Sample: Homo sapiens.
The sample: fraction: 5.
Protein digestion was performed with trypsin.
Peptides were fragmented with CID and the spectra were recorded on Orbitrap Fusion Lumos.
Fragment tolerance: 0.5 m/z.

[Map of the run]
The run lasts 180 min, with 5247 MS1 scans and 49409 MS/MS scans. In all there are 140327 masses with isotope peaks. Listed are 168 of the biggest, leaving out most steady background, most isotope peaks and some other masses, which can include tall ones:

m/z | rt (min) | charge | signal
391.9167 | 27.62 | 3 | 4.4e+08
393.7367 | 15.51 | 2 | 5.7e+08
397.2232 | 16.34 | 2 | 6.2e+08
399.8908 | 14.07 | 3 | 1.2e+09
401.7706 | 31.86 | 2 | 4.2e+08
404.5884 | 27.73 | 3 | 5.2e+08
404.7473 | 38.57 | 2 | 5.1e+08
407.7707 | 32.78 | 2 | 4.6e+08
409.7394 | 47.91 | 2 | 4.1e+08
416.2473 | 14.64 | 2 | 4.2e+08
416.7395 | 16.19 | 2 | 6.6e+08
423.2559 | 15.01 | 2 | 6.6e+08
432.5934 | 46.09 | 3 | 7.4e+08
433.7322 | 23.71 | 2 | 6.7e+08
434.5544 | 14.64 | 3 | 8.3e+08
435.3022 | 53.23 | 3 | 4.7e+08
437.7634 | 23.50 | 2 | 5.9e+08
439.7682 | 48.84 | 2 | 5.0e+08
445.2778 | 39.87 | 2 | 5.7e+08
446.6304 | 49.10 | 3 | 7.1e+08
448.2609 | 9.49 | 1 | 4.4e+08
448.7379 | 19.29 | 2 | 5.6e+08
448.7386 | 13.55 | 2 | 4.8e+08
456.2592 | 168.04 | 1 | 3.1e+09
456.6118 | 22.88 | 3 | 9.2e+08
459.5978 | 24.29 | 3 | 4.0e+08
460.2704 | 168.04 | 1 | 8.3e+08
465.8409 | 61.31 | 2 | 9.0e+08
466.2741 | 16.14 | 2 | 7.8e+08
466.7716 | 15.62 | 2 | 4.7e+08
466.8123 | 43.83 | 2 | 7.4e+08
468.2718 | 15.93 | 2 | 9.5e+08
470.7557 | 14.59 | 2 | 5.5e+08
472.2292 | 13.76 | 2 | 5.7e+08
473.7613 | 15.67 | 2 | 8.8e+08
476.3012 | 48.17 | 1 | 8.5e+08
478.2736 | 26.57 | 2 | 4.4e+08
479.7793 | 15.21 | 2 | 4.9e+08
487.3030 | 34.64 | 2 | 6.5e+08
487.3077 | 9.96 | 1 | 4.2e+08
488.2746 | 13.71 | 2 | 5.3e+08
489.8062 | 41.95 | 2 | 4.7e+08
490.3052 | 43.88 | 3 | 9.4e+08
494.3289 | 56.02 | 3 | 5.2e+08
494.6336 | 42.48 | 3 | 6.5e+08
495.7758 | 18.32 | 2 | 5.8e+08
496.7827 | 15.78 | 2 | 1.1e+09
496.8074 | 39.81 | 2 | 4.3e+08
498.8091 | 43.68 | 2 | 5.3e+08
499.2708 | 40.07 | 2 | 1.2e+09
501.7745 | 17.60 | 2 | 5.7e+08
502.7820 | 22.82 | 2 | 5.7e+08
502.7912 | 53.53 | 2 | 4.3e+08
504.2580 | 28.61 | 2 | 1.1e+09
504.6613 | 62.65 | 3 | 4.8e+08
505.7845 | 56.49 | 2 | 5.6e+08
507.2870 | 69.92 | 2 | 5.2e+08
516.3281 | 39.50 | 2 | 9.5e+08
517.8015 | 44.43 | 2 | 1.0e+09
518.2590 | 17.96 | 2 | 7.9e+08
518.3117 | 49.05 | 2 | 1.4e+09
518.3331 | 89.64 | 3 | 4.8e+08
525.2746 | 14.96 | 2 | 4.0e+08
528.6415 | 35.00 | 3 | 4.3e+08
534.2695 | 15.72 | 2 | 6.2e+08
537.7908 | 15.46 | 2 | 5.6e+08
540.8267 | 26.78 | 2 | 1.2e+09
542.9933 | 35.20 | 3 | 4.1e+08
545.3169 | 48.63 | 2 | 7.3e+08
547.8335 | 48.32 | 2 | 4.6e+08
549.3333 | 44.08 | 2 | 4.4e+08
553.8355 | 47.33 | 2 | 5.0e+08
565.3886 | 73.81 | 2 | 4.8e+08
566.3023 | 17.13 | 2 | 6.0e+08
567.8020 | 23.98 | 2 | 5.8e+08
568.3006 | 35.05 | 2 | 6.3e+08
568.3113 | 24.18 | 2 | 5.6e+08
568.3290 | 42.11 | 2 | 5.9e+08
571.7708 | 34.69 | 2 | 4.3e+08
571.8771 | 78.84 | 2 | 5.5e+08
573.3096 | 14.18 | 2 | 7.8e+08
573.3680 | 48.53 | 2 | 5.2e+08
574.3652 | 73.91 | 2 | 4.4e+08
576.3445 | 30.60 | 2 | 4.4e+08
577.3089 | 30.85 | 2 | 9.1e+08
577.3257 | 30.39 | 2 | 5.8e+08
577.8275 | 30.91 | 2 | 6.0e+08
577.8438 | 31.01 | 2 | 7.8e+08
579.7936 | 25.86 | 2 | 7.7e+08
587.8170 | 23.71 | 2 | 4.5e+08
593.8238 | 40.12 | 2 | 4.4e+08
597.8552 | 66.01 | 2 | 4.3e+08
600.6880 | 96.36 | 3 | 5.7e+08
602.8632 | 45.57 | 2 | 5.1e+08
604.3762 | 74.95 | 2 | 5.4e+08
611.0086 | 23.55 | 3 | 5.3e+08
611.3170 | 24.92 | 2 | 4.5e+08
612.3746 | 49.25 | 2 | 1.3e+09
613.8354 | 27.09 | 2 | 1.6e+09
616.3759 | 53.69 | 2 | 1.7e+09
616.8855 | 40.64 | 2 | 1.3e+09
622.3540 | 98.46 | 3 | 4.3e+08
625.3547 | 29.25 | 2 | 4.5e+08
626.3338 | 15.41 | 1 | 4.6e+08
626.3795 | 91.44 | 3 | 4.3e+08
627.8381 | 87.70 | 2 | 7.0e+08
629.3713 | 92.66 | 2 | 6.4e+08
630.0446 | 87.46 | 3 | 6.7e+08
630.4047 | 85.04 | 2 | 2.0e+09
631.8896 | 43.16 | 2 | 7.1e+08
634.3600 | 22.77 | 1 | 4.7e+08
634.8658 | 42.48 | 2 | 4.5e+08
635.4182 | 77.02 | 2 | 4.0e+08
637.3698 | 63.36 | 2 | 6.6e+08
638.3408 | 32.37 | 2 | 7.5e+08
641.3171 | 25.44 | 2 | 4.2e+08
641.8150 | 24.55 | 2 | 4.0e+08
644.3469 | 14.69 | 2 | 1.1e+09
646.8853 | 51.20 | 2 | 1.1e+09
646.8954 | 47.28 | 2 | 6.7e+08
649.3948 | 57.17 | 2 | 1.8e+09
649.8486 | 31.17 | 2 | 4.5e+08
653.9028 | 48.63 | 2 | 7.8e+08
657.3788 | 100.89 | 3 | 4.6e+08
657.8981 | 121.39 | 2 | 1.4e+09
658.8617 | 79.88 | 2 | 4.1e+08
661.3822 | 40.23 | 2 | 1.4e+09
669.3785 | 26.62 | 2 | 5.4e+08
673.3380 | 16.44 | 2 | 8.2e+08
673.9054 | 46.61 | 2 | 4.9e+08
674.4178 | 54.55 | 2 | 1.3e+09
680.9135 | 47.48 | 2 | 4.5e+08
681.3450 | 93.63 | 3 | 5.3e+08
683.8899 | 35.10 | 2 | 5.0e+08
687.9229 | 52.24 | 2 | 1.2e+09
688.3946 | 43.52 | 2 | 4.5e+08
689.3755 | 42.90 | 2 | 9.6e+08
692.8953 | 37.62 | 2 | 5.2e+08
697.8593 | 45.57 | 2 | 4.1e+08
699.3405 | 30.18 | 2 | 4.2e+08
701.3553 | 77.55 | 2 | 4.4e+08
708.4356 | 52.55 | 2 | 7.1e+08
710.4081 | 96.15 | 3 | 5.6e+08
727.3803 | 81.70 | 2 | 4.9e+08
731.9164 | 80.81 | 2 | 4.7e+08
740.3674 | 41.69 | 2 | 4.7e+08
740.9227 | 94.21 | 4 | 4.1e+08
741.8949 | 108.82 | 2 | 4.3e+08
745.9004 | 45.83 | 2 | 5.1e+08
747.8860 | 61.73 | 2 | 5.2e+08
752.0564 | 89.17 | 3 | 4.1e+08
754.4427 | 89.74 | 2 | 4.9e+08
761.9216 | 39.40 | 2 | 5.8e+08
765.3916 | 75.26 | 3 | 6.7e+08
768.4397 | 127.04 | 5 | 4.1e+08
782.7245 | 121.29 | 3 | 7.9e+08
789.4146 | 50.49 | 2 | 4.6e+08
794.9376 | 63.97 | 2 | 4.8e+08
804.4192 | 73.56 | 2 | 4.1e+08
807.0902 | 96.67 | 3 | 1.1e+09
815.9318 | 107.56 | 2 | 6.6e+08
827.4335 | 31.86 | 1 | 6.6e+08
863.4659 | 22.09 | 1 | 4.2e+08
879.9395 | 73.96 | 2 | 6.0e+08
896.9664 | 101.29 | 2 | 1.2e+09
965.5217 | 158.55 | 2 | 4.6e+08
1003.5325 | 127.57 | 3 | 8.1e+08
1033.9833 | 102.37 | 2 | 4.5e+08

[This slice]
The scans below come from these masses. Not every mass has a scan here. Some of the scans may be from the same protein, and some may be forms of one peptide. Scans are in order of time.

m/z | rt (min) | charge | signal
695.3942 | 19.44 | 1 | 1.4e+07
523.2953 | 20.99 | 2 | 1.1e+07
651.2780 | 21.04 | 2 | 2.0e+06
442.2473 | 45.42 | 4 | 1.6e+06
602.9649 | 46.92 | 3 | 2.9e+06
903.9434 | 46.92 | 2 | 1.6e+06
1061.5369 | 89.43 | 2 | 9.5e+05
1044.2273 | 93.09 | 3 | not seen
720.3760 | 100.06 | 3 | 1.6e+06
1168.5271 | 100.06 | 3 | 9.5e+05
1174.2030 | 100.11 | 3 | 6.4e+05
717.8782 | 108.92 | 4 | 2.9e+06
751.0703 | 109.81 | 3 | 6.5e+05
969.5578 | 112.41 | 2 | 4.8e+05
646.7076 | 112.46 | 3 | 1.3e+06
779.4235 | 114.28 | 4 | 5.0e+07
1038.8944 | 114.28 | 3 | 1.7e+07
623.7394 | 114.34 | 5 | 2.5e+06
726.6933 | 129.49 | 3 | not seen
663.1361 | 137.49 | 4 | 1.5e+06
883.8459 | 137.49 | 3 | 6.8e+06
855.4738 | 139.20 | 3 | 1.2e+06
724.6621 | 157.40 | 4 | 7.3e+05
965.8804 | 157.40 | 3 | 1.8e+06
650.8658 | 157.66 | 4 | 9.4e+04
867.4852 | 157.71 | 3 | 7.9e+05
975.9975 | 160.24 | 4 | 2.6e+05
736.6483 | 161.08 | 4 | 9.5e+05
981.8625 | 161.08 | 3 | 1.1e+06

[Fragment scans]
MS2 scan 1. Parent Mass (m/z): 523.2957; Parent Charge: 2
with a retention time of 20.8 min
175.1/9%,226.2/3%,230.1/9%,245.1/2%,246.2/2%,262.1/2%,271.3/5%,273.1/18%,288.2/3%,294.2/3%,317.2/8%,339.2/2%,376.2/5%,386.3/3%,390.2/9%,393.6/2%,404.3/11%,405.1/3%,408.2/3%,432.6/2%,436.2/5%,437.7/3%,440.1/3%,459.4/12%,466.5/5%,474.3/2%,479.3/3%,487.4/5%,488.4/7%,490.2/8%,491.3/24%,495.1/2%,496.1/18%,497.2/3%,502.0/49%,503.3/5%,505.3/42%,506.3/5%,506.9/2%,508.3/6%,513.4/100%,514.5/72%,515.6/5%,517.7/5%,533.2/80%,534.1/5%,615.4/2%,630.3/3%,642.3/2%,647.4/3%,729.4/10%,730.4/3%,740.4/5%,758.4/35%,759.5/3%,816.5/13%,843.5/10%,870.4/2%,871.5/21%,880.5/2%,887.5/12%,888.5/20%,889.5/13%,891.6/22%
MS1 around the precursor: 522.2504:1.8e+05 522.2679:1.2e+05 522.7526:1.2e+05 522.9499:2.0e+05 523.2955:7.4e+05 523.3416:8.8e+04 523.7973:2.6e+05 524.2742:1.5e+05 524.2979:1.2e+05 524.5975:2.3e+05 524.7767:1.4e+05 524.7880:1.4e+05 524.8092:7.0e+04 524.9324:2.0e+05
Top candidate: (tmt)-SSEPQIR (confidence 99%)
From: SLIT-ROBO Rho GTPase-activating protein 1 (SRGAP1, Q7Z6B7)
Fragment ions: 175.1 y1, 288.2 y2, 513.4 y4, 642.3 y5, 729.4 y6, 317.2 b1, 404.3 b2, 533.2 b3, 630.3 b4, 758.4 b5, 871.5 b6, 271.3 y2-NH3, 386.3 b2-H2O, 740.4 b5-H2O, 376.2 a2, 505.3 a3, 843.5 a6, 405.1 b2 M+1, 534.1 b3 M+1, 759.5 b5 M+1

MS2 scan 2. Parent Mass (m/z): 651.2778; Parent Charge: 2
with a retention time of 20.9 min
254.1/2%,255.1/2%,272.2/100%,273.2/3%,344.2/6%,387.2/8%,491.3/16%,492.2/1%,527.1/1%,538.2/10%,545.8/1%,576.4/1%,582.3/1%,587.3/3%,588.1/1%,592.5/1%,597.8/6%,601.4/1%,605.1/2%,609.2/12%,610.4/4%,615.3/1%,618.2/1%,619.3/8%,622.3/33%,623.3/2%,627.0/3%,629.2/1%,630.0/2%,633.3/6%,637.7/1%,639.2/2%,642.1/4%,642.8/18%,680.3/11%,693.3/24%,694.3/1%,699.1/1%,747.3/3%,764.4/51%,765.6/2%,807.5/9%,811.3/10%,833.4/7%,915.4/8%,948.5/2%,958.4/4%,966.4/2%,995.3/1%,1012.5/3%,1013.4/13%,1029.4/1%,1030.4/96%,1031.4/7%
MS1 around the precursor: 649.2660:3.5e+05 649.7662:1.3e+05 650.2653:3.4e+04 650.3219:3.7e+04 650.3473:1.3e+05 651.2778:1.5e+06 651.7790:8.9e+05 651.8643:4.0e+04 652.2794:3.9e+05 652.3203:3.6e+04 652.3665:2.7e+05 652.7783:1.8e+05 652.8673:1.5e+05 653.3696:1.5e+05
Top candidate: (tmt)-NM(ox)MAAC(triox)DPR (confidence 90%)
From: Tubulin beta chain (TUBB, P07437) (or a close relative)
Fragment ions: 272.2 y2, 387.2 y3, 538.2 y4, 609.2 y5, 680.3 y6, 811.3 y7, 958.4 y8, 344.2 b1, 491.3 b2, 622.3 b3, 693.3 b4, 764.4 b5, 915.4 b6, 1030.4 b7, 254.1 y2-H2O, 255.1 y2-NH3, 747.3 b5-NH3, 1012.5 b7-H2O, 1013.4 b7-NH3, 492.2 b2 M+1, 610.4 y5 M+1, 623.3 b3 M+1, 694.3 b4 M+1, 765.6 b5 M+1, 1031.4 b7 M+1

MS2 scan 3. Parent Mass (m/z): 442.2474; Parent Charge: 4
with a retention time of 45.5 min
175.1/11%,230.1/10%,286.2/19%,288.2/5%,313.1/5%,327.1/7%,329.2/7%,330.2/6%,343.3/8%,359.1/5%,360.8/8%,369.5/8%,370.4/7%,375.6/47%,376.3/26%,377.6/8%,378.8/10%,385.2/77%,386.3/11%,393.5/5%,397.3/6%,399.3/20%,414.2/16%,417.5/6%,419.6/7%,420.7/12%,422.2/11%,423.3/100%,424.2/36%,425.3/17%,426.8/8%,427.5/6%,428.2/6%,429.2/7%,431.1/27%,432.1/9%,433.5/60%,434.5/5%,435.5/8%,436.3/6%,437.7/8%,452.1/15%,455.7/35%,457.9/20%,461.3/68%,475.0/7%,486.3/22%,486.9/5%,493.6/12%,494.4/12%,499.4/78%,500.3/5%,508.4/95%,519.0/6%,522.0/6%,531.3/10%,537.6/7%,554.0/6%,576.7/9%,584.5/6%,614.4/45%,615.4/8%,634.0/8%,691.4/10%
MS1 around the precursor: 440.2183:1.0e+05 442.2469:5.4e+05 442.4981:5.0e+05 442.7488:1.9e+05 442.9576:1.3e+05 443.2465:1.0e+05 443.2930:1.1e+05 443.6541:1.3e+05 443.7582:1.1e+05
Top candidate: (tmt)-RC(cam)LALATHDNPLR (confidence 99%)
From: Sarcoplasmic/endoplasmic reticulum calcium ATPase 2 (ATP2A2, P16615)
Fragment ions: 175.1 y1, 288.2 y2, 499.4 y4, 614.4 y5, 376.3 y6++, 426.8 y7++, 519.0 y9++, 422.2 b5++, 457.9 b6++, 508.4 b7++, 423.3 b9+++, 385.2 y3 or b8+++, 461.3 b10+++ or y12+++, 500.3 y4 M+1, 615.4 y5 M+1

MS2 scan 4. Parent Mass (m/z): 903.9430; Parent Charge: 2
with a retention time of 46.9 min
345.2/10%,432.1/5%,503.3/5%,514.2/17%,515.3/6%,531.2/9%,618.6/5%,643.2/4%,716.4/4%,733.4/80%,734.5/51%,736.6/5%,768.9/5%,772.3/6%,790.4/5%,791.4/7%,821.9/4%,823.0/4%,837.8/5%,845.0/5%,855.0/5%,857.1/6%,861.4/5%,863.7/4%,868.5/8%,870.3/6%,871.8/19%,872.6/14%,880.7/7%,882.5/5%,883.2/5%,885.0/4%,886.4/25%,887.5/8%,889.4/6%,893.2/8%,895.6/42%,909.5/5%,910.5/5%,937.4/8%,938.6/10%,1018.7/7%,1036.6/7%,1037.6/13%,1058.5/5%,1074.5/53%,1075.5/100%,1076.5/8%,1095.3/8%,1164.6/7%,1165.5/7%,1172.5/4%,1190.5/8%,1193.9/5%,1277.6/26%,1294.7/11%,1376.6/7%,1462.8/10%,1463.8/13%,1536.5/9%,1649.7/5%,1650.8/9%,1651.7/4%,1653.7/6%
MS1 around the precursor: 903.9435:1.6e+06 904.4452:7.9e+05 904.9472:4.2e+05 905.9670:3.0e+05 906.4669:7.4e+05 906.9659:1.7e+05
Top candidate: (tmt)-DSVSDGFVQENQPR (confidence 99%)
From: Serine/threonine-protein kinase Nek4 (NEK4, P51957)
Fragment ions: 514.2 y4, 643.2 y5, 870.3 y7, 1074.5 y9, 1462.8 y13, 345.2 b1, 432.1 b2, 531.2 b3, 733.4 b5, 790.4 b6, 937.4 b7, 1036.6 b8, 1164.6 b9, 1172.5 y10-NH3, 772.3 b6-H2O, 503.3 a3, 909.5 a7, 515.3 y4 M+1

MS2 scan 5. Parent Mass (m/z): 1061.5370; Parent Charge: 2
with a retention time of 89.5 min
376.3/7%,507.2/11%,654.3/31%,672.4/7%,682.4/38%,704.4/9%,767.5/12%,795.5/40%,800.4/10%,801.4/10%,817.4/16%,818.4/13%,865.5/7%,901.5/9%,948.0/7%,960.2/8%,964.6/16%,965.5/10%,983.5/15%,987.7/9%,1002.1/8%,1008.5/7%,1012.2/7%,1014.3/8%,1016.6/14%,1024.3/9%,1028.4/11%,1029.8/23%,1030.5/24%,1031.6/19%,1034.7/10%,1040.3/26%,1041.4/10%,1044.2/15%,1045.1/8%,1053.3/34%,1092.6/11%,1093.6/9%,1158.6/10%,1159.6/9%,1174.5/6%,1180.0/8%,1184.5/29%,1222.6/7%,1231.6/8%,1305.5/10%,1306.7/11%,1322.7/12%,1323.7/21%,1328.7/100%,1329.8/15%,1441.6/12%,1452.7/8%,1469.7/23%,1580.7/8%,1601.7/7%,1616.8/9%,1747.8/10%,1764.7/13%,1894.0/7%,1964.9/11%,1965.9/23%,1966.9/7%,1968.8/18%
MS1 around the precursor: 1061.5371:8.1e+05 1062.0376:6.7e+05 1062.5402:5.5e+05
Top candidate: (tmt)-ANQQETEQFYFMK(tmt) (confidence 99%)
From: SLIT-ROBO Rho GTPase-activating protein 1 (SRGAP1, Q7Z6B7)
Fragment ions: 376.3 y1, 507.2 y2, 817.4 y4, 964.6 y5, 1092.6 y6, 1322.7 y8, 800.4 b5, 901.5 b6, 1030.5 b7, 1158.6 b8, 1305.5 b9, 654.3 y3 or b4-NH3, 965.5 y5 M+1, 1031.6 b7 M+1, 1093.6 y6 M+1, 1159.6 b8 M+1

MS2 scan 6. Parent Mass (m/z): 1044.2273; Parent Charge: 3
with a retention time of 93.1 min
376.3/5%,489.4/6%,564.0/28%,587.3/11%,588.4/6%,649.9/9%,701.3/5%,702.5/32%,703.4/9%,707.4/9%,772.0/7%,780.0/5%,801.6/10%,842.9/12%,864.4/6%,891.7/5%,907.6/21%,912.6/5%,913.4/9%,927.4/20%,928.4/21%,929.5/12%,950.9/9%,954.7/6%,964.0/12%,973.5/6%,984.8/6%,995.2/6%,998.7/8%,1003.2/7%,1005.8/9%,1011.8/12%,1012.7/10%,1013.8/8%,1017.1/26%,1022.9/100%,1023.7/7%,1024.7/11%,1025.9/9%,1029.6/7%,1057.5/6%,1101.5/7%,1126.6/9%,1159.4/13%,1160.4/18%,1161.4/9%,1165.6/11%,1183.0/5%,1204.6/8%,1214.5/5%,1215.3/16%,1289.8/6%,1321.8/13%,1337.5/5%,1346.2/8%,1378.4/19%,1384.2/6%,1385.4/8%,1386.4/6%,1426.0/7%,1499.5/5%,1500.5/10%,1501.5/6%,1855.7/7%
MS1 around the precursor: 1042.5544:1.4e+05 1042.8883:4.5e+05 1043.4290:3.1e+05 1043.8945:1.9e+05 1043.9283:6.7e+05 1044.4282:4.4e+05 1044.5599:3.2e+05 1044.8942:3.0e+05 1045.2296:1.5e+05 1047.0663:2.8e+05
Top candidate: (tmt)-K(tmt)NPGVGN(deam)GDDEAAELM(ox)QQVNVLK(tmt) (confidence 90%); (tmt)-K(tmt)N(deam)PGVGNGDDEAAELM(ox)QQVNVLK(tmt) (confidence 10%)
From: Microtubule-associated protein RP/EB family member 1 (MAPRE1, Q15691)
Fragment ions for the leading candidate: 376.3 y1, 489.4 y2, 702.5 y4, 801.6 y5, 1057.5 y7, 1204.6 y8, 1003.2 y16++, 587.3 b1, 701.3 b2, 954.7 b5, 1011.8 b6, 1126.6 b7, 564.0 b7++, 649.9 b9++, 707.4 b10++, 772.0 b11++, 842.9 b13++, 907.6 b14++, 964.0 b15++, 1101.5 b17++, 1215.3 b19++, 1321.8 b21++, 1378.4 b22++, 912.6 y6-NH3, 1165.6 b18++ or b8-H2O, 703.4 y4 M+1, 1012.7 b6 M+1

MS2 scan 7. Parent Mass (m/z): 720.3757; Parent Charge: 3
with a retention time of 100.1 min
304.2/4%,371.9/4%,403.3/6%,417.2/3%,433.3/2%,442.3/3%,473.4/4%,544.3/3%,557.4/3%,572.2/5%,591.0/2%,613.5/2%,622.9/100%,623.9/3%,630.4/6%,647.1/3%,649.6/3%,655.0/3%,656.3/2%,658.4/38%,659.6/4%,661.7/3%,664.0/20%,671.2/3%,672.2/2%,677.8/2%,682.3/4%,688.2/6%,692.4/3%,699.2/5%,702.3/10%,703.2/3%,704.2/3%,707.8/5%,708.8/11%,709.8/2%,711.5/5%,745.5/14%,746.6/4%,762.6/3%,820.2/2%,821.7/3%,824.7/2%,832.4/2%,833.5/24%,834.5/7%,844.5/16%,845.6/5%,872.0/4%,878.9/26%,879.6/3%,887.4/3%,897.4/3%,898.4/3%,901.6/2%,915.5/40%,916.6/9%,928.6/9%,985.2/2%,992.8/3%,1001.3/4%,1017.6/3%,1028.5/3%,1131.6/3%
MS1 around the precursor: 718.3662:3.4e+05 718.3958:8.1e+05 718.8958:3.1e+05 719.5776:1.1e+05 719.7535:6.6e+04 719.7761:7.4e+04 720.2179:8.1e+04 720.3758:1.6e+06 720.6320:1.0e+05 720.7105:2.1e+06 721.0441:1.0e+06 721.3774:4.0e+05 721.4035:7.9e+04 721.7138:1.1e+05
Top candidate: (tmt)-VLC(cam)C(cam)APSNIAVDNLVER (confidence 99%)
From: DNA-binding protein SMUBP-2 (IGHMBP2, P38935)
Fragment ions: 304.2 y2, 403.3 y3, 630.4 y5, 745.5 y6, 844.5 y7, 915.5 y8, 1028.5 y9, 664.0 y12++, 442.3 b2, 833.5 b5, 1017.6 b7, 1131.6 b8, 622.9 b9++, 658.4 b10++, 878.9 b14++, 928.6 b15++, 746.6 y6 M+1, 834.5 b5 M+1, 845.6 y7 M+1, 916.6 y8 M+1

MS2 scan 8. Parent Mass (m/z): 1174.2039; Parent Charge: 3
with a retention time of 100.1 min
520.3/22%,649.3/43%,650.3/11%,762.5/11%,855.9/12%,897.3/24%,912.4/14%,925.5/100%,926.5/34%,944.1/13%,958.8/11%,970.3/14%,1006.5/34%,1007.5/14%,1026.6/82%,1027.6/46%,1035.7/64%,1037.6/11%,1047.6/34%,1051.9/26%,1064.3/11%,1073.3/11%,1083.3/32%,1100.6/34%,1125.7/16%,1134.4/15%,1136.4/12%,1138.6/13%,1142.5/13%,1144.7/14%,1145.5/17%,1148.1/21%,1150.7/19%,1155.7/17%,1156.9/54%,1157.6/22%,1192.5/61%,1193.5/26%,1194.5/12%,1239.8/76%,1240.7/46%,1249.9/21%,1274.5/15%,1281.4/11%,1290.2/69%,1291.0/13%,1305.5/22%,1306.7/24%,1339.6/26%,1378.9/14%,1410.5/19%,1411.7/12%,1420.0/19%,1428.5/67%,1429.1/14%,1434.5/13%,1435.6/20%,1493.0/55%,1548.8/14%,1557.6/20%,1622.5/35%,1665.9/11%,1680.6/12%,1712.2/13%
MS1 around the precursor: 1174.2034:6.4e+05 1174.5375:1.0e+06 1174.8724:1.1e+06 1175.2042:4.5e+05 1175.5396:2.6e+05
Top candidate: (tmt)-SISGSTYTPSEAGNELDM(ox)ELGEEEVEEESR selected as M+1 (confidence 90%)
From: Repressor of RNA polymerase III transcription MAF1 homolog (MAF1, Q9H063)
Fragment ions: 520.3 y4, 649.3 y5, 1006.5 y8, 1192.5 y10, 1305.5 y11, 1434.5 y12, 762.5 b6, 925.5 b7, 1026.6 b8, 1339.6 b11, 855.9 b15++, 912.4 b16++, 970.3 b17++ or y16++, 1155.7 y20++ or b20-H2O++, 650.3 y5 M+1, 926.5 b7 M+1, 1007.5 y8 M+1, 1027.6 b8 M+1, 1193.5 y10 M+1

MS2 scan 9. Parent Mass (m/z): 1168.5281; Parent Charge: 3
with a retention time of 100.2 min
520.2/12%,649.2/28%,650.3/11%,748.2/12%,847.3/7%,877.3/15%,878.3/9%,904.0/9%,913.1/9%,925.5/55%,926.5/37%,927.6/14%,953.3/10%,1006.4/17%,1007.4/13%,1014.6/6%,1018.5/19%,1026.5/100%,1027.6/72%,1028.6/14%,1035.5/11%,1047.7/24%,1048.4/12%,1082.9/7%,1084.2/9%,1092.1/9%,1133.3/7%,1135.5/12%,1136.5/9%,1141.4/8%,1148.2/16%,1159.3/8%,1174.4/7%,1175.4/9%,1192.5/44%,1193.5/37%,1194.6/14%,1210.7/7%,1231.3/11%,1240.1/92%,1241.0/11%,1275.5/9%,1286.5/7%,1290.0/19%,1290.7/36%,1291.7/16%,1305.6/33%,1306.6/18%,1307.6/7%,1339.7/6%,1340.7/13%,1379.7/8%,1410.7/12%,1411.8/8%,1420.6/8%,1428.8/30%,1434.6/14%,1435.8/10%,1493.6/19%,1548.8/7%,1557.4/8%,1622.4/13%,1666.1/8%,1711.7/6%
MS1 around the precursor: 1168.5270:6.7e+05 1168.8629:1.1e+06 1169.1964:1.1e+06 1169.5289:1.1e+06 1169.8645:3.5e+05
Top candidate: (tmt)-SISGSTYTPSEAGNELDMELGEEEVEEESR (confidence 99%)
From: Repressor of RNA polymerase III transcription MAF1 homolog (MAF1, Q9H063)
Fragment ions: 520.2 y4, 649.2 y5, 748.2 y6, 877.3 y7, 1006.4 y8, 1135.5 y9, 1192.5 y10, 1305.6 y11, 1434.6 y12, 1047.7 y18++, 1082.9 y19++, 1290.0 y23++, 925.5 b7, 1026.5 b8, 1210.7 b10, 1339.7 b11, 1410.7 b12, 1035.5 b18++, 1557.4 b27++, 1174.4 y10-H2O, 650.3 y5 M+1, 878.3 y7 M+1, 926.5 b7 M+1, 1007.4 y8 M+1, 1027.6 b8 M+1, 1136.5 y9 M+1, 1193.5 y10 M+1, 1306.6 y11 M+1, 1411.8 b12 M+1, 1435.8 y12 M+1

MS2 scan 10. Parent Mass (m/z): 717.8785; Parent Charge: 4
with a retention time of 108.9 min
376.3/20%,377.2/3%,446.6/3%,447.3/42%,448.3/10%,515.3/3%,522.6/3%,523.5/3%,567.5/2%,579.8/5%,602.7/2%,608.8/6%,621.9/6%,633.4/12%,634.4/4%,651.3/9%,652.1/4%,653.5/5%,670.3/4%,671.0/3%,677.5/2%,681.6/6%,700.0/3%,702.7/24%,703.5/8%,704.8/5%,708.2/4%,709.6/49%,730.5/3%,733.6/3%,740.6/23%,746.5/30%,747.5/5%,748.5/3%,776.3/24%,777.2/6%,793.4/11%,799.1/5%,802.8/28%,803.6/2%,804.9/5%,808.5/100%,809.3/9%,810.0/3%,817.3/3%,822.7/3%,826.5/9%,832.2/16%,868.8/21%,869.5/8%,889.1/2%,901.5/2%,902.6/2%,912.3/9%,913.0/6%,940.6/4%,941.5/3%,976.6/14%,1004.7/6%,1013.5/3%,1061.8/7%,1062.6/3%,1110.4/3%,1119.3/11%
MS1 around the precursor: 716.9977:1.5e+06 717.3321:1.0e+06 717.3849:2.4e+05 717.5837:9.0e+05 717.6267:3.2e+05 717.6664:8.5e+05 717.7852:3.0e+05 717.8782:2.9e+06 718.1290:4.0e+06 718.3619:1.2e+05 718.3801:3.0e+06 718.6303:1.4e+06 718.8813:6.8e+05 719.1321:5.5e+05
Top candidate: (tmt)-GQIFRPDNFVFGQSGAGNNWAK(tmt) (confidence 99%)
From: Tubulin beta chain (TUBB, P07437) (or a close relative)
Fragment ions: 376.3 y1, 447.3 y2, 633.4 y3, 733.6 y12++, 702.7 b10++, 776.3 b11++, 868.8 b13++, 912.3 b14++, 940.6 b15++, 901.5 y6-NH3, 377.2 y1 M+1, 448.3 y2 M+1, 634.4 y3 M+1

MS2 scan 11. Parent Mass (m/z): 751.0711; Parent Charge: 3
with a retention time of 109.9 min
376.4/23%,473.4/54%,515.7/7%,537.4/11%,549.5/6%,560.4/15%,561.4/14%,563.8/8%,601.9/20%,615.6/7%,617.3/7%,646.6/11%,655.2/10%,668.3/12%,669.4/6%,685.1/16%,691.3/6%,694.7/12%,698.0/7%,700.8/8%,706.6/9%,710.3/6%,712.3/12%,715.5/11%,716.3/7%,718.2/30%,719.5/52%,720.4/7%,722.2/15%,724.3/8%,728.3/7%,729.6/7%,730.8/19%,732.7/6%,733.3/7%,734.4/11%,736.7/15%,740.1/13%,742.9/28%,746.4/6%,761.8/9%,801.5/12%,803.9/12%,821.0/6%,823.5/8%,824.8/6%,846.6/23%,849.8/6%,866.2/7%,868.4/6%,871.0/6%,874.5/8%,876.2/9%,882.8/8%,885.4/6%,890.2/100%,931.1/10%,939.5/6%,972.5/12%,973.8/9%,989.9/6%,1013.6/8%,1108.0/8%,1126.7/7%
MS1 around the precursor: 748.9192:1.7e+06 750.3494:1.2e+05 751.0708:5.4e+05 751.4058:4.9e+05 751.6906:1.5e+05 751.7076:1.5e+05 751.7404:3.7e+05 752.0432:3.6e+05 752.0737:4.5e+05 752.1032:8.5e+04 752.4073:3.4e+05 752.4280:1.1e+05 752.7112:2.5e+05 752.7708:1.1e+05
Top candidate: (tmt)-EIEGSQVTFDVAWSPK(tmt) (confidence 90%)
From: Di-N-acetylchitobiase (CTBS, Q01459)
Fragment ions: 376.4 y1, 473.4 y2, 560.4 y3, 746.4 y4, 972.5 b7, 537.4 b8++, 668.3 b10++, 718.2 b11++, 846.6 b13++, 890.2 b14++, 1013.6 y7-H2O, 601.9 b9-H2O++

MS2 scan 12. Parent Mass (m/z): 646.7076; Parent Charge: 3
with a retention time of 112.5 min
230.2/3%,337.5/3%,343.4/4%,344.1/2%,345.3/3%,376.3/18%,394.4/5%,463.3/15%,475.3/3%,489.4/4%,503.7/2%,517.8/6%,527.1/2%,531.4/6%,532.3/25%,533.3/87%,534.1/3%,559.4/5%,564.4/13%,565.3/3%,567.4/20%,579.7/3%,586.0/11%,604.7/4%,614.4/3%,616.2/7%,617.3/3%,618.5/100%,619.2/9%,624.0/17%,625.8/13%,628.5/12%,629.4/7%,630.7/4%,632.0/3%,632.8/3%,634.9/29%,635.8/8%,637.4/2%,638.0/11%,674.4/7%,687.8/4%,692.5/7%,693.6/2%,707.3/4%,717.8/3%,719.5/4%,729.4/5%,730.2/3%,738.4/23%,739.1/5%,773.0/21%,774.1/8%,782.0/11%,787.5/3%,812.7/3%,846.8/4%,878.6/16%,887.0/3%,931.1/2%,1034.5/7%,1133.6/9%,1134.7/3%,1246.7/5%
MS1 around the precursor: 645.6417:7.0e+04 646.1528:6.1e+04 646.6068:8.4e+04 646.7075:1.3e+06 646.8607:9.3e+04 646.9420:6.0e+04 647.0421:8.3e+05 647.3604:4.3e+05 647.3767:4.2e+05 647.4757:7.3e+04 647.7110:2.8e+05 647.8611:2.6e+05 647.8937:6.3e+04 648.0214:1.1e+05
Top candidate: (tmt)-WVIYNEVIQTSK(tmt) (confidence 99%)
From: Probable ATP-dependent RNA helicase DHX35 (DHX35, Q9H5Z1)
Fragment ions: 376.3 y1, 463.3 y2, 564.4 y3, 692.5 y4, 628.5 b3, 1034.5 b6, 1133.6 b7, 567.4 b7++, 1246.7 b8, 624.0 b8++, 738.4 b10++, 782.0 b11++, 674.4 y4-H2O, 787.5 y5-H2O, 729.4 b10-H2O++, 773.0 b11-H2O++, 693.6 y4 M+1, 1134.7 b7 M+1

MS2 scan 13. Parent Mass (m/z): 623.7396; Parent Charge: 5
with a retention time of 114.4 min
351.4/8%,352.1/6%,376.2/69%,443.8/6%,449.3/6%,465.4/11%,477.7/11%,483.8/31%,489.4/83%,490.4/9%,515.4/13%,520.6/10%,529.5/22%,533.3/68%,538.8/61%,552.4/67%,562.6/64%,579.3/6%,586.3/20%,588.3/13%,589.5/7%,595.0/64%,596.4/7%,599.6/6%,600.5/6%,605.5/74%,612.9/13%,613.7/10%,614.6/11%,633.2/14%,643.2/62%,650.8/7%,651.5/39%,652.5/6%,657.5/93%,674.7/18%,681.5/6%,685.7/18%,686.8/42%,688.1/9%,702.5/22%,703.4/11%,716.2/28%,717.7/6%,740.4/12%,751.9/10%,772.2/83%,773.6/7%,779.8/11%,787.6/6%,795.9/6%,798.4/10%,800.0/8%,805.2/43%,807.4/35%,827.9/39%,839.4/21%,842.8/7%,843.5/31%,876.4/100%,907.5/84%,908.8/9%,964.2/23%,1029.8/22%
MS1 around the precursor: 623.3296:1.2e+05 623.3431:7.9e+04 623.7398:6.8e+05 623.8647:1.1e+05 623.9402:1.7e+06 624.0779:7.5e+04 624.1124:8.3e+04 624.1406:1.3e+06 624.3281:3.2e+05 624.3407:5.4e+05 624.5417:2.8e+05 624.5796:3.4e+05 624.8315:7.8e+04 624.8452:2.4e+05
Relative to scan 6, the neutral mass is about 16.00 Da lighter. Shared peaks include scan 6's b11++, b14++, b15++, y1, y2 and y4.
Top candidate: (tmt)-K(tmt)NPGVGN(deam)GDDEAAELMQQVNVLK(tmt) (confidence 85%); (tmt)-K(tmt)N(deam)PGVGNGDDEAAELMQQVNVLK(tmt) (confidence 10%)
From: Microtubule-associated protein RP/EB family member 1 (MAPRE1, Q15691)
Fragment ions for the leading candidate: 376.2 y1, 489.4 y2, 588.3 y3, 702.5 y4, 465.4 y6++, 529.5 y7++, 595.0 y8++, 651.5 y9++, 716.2 y10++, 751.9 y11++, 351.4 b2++, 772.2 b11++, 807.4 b12++, 907.5 b14++, 964.2 b15++, 1029.8 b16++, 798.4 b3 or b12-H2O++, 490.4 y2 M+1, 703.4 y4 M+1

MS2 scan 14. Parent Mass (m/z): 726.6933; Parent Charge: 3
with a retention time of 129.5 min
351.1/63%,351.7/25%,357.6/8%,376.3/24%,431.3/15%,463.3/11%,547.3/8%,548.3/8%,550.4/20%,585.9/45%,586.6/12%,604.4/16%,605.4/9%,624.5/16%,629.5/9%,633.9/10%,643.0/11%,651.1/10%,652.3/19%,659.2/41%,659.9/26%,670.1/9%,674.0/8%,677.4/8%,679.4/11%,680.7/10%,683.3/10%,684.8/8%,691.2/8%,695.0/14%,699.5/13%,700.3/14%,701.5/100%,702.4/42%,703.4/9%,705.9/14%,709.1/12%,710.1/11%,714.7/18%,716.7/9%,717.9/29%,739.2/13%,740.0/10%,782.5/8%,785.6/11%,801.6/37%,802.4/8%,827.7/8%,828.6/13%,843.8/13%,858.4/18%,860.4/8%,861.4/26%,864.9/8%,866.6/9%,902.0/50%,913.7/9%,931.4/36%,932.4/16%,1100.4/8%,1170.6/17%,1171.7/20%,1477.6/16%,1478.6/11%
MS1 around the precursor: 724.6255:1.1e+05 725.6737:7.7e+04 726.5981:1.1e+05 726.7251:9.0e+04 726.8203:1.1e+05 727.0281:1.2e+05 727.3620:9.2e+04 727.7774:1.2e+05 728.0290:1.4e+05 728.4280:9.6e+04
Top candidate: (tmt)-FMEMYPAAFC(cam)PPMK(tmt) (confidence 99%)
From: SLIT-ROBO Rho GTPase-activating protein 1 (SRGAP1, Q7Z6B7)
Fragment ions: 376.3 y1, 604.4 y3, 701.5 y4, 351.1 y4++, 861.4 y5, 431.3 y5++, 624.5 y9++, 705.9 y10++, 931.4 b5, 550.4 b7++, 1170.6 b8, 585.9 b8++, 659.2 b9++, 1477.6 b10, 739.2 b10++, 902.0 b13++, 702.4 y4 M+1, 932.4 b5 M+1, 1478.6 b10 M+1

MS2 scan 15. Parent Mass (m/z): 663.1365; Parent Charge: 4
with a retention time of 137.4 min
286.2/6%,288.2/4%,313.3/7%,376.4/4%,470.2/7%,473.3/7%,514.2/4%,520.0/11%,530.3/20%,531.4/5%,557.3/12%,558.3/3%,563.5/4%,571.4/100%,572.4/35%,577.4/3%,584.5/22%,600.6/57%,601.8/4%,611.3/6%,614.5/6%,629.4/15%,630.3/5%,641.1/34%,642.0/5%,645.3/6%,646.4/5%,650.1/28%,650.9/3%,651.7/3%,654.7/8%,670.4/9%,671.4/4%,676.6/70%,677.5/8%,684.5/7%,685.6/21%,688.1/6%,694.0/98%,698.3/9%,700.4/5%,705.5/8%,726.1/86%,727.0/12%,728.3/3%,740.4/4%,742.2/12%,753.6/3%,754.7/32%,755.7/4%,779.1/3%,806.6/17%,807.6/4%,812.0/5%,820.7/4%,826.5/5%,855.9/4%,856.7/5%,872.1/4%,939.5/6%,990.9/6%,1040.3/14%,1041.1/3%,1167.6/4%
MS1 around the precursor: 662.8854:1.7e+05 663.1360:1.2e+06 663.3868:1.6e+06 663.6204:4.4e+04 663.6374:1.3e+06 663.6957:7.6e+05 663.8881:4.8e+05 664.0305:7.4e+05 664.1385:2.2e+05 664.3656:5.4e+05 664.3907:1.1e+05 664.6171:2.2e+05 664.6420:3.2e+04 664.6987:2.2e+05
Top candidate: (tmt)-DIVPGDIVEIAVGDK(tmt)VPADIR (confidence 99%)
From: Sarcoplasmic/endoplasmic reticulum calcium ATPase 2 (ATP2A2, P16615)
Fragment ions: 288.2 y2, 571.4 y5, 670.4 y6, 600.6 y9++, 650.1 y10++, 685.6 y11++, 742.2 y12++, 806.6 y13++, 557.3 b3, 654.7 b4, 826.5 b6, 939.5 b7, 520.0 b8++, 1167.6 b9, 584.5 b9++, 641.1 b10++, 676.6 b11++, 726.1 b12++, 754.7 b13++, 812.0 b14++, 1040.3 b16++, 558.3 b3 M+1, 572.4 y5 M+1, 671.4 y6 M+1

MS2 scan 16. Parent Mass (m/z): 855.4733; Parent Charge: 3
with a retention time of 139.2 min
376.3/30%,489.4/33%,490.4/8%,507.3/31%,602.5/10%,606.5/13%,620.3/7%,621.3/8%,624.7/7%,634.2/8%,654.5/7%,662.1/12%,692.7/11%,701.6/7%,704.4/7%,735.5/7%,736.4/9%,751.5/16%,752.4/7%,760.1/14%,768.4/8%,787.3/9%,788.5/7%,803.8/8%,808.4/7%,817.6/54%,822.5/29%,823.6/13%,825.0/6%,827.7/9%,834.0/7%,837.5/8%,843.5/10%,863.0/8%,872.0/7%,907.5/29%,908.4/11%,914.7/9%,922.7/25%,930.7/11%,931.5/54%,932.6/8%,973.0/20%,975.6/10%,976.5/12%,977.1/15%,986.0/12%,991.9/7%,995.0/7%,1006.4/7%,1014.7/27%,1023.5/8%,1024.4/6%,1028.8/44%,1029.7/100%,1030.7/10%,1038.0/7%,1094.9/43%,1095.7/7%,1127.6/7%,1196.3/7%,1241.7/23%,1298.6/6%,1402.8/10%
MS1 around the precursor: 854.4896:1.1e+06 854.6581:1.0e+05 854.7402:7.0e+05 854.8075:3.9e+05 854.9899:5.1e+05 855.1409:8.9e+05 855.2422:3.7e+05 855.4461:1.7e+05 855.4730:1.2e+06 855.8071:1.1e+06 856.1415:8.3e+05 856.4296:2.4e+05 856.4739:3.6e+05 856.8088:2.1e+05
Top candidate: (tmt)-AGYITPVPGGVGPM(ox)TVAMLMK(tmt) (confidence 99%)
From: Bifunctional methylenetetrahydrofolate dehydrogenase/cyclohydrolase, mitochondrial (MTHFD2, P13995)
Fragment ions: 376.3 y1, 507.3 y2, 620.3 y3, 751.5 y4, 822.5 y5, 817.6 y14++, 735.5 b5, 931.5 b7, 1241.7 b11, 621.3 b11++, 1298.6 b12, 872.0 b16++, 907.5 b17++, 973.0 b18++, 1029.7 b19++, 1094.9 b20++, 489.4 y2-H2O, 602.5 y3-H2O, 760.1 y13-H2O++, 863.0 b16-H2O++, 490.4 y2-H2O M+1, 752.4 y4 M+1, 823.6 y5 M+1, 932.6 b7 M+1

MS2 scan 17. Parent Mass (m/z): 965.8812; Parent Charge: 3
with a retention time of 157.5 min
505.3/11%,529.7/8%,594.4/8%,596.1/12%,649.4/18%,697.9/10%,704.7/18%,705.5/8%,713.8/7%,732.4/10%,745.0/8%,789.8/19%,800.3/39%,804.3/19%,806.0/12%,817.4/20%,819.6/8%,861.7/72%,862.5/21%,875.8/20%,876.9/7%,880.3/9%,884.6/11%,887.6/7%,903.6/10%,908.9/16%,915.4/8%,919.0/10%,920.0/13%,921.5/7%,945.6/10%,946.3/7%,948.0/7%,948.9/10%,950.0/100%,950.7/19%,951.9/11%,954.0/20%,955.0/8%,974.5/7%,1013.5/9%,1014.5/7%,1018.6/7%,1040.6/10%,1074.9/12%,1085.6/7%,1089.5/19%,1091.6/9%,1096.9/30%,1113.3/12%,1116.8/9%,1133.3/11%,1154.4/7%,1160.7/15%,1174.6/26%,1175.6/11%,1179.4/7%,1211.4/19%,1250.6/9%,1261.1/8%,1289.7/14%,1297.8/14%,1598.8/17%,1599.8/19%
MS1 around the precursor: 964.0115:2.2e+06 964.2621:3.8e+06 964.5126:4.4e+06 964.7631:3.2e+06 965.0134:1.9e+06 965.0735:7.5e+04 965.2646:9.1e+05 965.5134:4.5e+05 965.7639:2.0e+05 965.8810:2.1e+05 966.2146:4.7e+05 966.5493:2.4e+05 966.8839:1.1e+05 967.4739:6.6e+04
Top candidate: (tmt)-LVFDIPVFHPLVDPTSGELDVK(tmt) (confidence 99%)
From: AKT-interacting protein (AKTIP, Q9H8T0)
Fragment ions: 1174.6 y9, 1289.7 y10, 1598.8 y13, 800.3 y13++, 1096.9 y18++, 1154.4 y19++, 817.4 b5, 1013.5 b7, 1160.7 b8, 1297.8 b9, 649.4 b9++, 697.9 b10++, 804.3 b12++, 861.7 b13++, 1211.4 b20++, 1261.1 b21++, 1014.5 b7 M+1, 1175.6 y9 M+1, 1599.8 y13 M+1

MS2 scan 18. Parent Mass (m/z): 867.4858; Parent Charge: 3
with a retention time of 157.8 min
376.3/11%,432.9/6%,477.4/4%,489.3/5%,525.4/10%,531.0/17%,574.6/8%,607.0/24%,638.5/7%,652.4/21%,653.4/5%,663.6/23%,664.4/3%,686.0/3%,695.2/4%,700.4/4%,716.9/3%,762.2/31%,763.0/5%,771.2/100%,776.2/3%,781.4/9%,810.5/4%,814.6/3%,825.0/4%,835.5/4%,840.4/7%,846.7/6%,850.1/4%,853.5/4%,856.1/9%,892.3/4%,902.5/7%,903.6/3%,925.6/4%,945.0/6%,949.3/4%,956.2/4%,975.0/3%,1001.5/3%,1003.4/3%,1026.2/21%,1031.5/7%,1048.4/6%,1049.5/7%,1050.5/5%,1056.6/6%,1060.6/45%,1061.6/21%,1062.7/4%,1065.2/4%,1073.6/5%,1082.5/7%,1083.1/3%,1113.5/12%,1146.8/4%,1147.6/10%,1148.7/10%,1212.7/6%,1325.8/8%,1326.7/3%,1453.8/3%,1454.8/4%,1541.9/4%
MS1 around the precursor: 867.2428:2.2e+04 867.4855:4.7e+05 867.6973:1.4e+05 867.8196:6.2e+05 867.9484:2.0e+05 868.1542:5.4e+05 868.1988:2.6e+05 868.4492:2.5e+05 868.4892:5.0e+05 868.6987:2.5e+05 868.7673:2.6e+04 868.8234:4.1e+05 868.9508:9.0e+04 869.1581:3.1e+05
Top candidate: (tmt)-TFPVDIFYLQSPVPDYIK(tmt) (confidence 99%)
From: Probable ATP-dependent RNA helicase DHX35 (DHX35, Q9H5Z1)
Fragment ions: 376.3 y1, 489.3 y2, 652.4 y3, 432.9 y5++, 1060.6 y7, 531.0 y7++, 1147.6 y8, 574.6 y8++, 638.5 y9++, 850.1 y12++, 902.5 b6, 1049.5 b7, 525.4 b7++, 1212.7 b8, 607.0 b8++, 1325.8 b9, 663.6 b9++, 1453.8 b10, 771.2 b11++, 975.0 b15++, 1056.6 b16++, 1113.5 b17++, 1031.5 b7-H2O, 762.2 b11-H2O++, 810.5 b12-H2O++, 653.4 y3 M+1, 903.6 b6 M+1, 1050.5 b7 M+1, 1061.6 y7 M+1, 1326.7 b9 M+1

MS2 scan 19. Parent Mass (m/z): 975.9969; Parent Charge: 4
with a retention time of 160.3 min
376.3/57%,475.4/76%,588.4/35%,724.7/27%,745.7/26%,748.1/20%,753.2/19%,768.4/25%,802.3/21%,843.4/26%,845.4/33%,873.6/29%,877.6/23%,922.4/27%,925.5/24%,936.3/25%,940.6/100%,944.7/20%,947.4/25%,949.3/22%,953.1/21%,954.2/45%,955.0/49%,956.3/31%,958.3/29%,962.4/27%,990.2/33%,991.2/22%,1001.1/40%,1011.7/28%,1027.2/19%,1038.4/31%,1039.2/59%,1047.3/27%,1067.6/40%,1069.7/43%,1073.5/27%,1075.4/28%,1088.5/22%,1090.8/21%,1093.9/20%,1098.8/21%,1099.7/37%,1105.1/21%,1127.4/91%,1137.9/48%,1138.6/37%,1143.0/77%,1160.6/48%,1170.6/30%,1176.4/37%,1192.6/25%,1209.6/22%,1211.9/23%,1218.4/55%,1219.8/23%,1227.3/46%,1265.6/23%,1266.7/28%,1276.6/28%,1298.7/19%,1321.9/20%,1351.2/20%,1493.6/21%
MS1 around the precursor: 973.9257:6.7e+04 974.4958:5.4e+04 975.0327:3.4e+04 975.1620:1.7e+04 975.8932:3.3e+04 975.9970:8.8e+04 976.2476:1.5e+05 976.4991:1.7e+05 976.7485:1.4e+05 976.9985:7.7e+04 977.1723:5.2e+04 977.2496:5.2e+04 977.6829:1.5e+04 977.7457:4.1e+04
Top candidate: (tmt)-TQYMDGINIDIEQEVNC(cam)LSPEYDALTALVK(tmt) (confidence 90%)
From: Di-N-acetylchitobiase (CTBS, Q01459)
Fragment ions: 376.3 y1, 475.4 y2, 588.4 y3, 873.6 y6, 944.7 y7, 768.4 y12++, 962.4 y15++, 1011.7 y16++, 925.5 b6, 1265.6 b9, 1493.6 b11, 990.2 b15++, 1047.3 b16++, 1127.4 b17++, 1227.3 b19++, 953.1 y15-H2O++, 1266.7 b20-H2O++, 1038.4 b7 or b16-H2O++

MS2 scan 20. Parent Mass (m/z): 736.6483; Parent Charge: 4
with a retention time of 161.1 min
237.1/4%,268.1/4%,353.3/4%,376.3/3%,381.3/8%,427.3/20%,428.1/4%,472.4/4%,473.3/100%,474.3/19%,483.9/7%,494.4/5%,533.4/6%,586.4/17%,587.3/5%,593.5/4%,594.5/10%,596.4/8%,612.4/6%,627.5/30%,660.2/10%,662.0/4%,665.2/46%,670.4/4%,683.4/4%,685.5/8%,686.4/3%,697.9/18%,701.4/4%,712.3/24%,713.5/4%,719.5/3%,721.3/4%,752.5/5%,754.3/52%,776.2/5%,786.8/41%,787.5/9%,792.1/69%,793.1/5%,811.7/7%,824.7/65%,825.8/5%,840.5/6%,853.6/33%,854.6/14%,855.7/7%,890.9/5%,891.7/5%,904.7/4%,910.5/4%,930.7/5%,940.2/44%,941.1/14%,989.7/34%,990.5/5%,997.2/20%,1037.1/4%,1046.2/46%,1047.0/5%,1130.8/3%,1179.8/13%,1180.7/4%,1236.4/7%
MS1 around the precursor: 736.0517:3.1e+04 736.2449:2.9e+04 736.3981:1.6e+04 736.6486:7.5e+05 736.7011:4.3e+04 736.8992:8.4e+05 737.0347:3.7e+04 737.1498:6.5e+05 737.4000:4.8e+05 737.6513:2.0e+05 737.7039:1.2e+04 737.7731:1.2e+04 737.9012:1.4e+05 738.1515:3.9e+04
Top candidate: (tmt)-EGPVAS(ph)PPFMDLEQAVLPAVIPK(tmt) (confidence 99%)
From: Serine/threonine-protein kinase WNK1 (WNK1, Q9H4A3)
Fragment ions: 376.3 y1, 473.3 y2, 586.4 y3, 685.5 y4, 853.6 y6, 427.3 y6++, 483.9 y7++, 533.4 y8++, 697.9 y11++, 754.3 y12++, 811.7 y13++, 612.4 b4, 683.4 b5, 596.4 b9++, 719.5 b11++, 840.5 b13++, 940.2 b15++, 989.7 b16++, 1046.2 b17++, 1179.8 b20++, 594.5 b4-H2O, 752.5 b6-H3PO4, 670.4 b11-H3PO4++, 890.9 b15-H3PO4++, 997.2 b17-H3PO4++, 712.3 parent-H3PO4++++, 474.3 y2 M+1, 587.3 y3 M+1, 686.4 y4 M+1, 854.6 y6 M+1

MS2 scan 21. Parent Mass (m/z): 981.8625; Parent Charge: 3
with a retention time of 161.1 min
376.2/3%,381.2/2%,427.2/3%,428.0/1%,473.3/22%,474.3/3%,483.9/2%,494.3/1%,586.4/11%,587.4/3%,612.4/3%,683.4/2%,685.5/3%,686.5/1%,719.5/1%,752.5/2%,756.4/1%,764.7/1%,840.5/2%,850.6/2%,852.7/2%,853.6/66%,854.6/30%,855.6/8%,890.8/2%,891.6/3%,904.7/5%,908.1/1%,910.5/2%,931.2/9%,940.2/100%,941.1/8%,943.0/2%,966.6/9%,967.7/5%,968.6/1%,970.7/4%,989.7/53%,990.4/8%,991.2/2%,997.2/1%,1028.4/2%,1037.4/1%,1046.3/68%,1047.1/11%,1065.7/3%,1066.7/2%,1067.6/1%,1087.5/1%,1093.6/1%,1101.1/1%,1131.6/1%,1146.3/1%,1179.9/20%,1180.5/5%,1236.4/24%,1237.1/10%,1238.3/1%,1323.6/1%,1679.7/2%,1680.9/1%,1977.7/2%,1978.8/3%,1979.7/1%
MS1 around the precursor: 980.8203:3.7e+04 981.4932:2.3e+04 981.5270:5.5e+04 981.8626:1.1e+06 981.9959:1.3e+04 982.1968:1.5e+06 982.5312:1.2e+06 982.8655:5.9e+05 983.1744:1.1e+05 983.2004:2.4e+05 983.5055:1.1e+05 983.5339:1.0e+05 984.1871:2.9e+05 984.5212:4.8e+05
Same neutral mass as scan 20, at another charge and at about the same time. Recurring here: scan 20's b20++, y1, y2, y3, y4, y6, y6++ and y7++.
Top candidate: (tmt)-EGPVAS(ph)PPFMDLEQAVLPAVIPK(tmt) (confidence 99%)
From: Serine/threonine-protein kinase WNK1 (WNK1, Q9H4A3)
Fragment ions: 376.2 y1, 473.3 y2, 586.4 y3, 685.5 y4, 853.6 y6, 427.2 y6++, 966.6 y7, 483.9 y7++, 1065.7 y8, 612.4 b4, 683.4 b5, 1679.7 b13, 840.5 b13++, 904.7 b14++, 940.2 b15++, 989.7 b16++, 1046.3 b17++, 1179.9 b20++, 1236.4 b21++, 752.5 b6-H3PO4, 1093.6 b9-H3PO4, 890.8 b15-H3PO4++, 931.2 b15-H2O++, 990.4 y16-H2O++ or y16-NH3++, 474.3 y2 M+1, 587.4 y3 M+1, 686.5 y4 M+1, 854.6 y6 M+1, 967.7 y7 M+1, 1066.7 y8 M+1, 1680.9 b13 M+1

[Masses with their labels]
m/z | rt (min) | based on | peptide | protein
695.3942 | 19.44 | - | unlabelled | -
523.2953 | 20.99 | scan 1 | (tmt)-SSEPQIR | SRGAP1
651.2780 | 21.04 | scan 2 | (tmt)-NM(ox)MAAC(triox)DPR | TUBB (or a close relative)
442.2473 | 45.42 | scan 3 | (tmt)-RC(cam)LALATHDNPLR | ATP2A2
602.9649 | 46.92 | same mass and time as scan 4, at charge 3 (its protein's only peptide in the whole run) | (tmt)-DSVSDGFVQENQPR | NEK4 (rests on one peptide)
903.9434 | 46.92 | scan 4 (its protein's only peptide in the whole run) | (tmt)-DSVSDGFVQENQPR | NEK4 (rests on one peptide)
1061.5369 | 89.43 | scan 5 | (tmt)-ANQQETEQFYFMK(tmt) | SRGAP1
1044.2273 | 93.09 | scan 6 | (tmt)-K(tmt)NPGVGN(deam)GDDEAAELM(ox)QQVNVLK(tmt) (site uncertain) | MAPRE1
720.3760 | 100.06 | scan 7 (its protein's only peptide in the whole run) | (tmt)-VLC(cam)C(cam)APSNIAVDNLVER | IGHMBP2 (rests on one peptide)
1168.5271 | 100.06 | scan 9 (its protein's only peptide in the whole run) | (tmt)-SISGSTYTPSEAGNELDMELGEEEVEEESR | MAF1 (rests on one peptide)
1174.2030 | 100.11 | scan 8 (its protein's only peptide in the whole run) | (tmt)-SISGSTYTPSEAGNELDM(ox)ELGEEEVEEESR selected as M+1 | MAF1 (rests on one peptide)
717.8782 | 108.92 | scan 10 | (tmt)-GQIFRPDNFVFGQSGAGNNWAK(tmt) | TUBB (or a close relative)
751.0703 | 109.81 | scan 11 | (tmt)-EIEGSQVTFDVAWSPK(tmt) | CTBS
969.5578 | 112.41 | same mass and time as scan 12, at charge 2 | (tmt)-WVIYNEVIQTSK(tmt) | DHX35
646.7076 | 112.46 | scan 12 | (tmt)-WVIYNEVIQTSK(tmt) | DHX35
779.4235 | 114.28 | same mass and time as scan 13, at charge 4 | (tmt)-K(tmt)NPGVGN(deam)GDDEAAELMQQVNVLK(tmt) (site uncertain) | MAPRE1
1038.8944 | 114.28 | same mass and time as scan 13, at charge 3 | (tmt)-K(tmt)NPGVGN(deam)GDDEAAELMQQVNVLK(tmt) (site uncertain) | MAPRE1
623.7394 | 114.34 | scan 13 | (tmt)-K(tmt)NPGVGN(deam)GDDEAAELMQQVNVLK(tmt) (site uncertain) | MAPRE1
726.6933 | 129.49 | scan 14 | (tmt)-FMEMYPAAFC(cam)PPMK(tmt) | SRGAP1
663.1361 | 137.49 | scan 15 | (tmt)-DIVPGDIVEIAVGDK(tmt)VPADIR | ATP2A2
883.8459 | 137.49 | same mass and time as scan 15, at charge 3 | (tmt)-DIVPGDIVEIAVGDK(tmt)VPADIR | ATP2A2
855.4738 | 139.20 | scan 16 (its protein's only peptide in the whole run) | (tmt)-AGYITPVPGGVGPM(ox)TVAMLMK(tmt) | MTHFD2 (rests on one peptide)
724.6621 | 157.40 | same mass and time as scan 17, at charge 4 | (tmt)-LVFDIPVFHPLVDPTSGELDVK(tmt) | AKTIP
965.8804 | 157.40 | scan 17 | (tmt)-LVFDIPVFHPLVDPTSGELDVK(tmt) | AKTIP
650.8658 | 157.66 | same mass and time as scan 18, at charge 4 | (tmt)-TFPVDIFYLQSPVPDYIK(tmt) | DHX35
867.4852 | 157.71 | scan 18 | (tmt)-TFPVDIFYLQSPVPDYIK(tmt) | DHX35
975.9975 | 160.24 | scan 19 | (tmt)-TQYMDGINIDIEQEVNC(cam)LSPEYDALTALVK(tmt) | CTBS
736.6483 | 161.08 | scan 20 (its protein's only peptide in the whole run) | (tmt)-EGPVAS(ph)PPFMDLEQAVLPAVIPK(tmt) | WNK1 (rests on one peptide)
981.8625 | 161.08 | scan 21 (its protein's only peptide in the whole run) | (tmt)-EGPVAS(ph)PPFMDLEQAVLPAVIPK(tmt) | WNK1 (rests on one peptide)

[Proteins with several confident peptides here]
- Scans 1, 5 and 14: 3 peptides of SLIT-ROBO Rho GTPase-activating protein 1 (SRGAP1, Q7Z6B7). These scans cover residues 318-331, 430-442 and 1019-1025 of its 1085 residues.
- Scans 2 and 10: 2 peptides of Tubulin beta chain (TUBB, P07437). These scans cover residues 82-103 and 298-306 of its 444 residues. Each could also come from a close relative.
- Scans 3 and 15: 2 peptides of Sarcoplasmic/endoplasmic reticulum calcium ATPase 2 (ATP2A2, P16615). These scans cover residues 144-164 and 559-571 of its 1042 residues.
- Scans 11 and 19: 2 peptides of Di-N-acetylchitobiase (CTBS, Q01459). These scans cover residues 132-161 and 170-185 of its 385 residues.
- Scans 12 and 18: 2 peptides of Probable ATP-dependent RNA helicase DHX35 (DHX35, Q9H5Z1). These scans cover residues 242-259 and 652-663 of its 703 residues.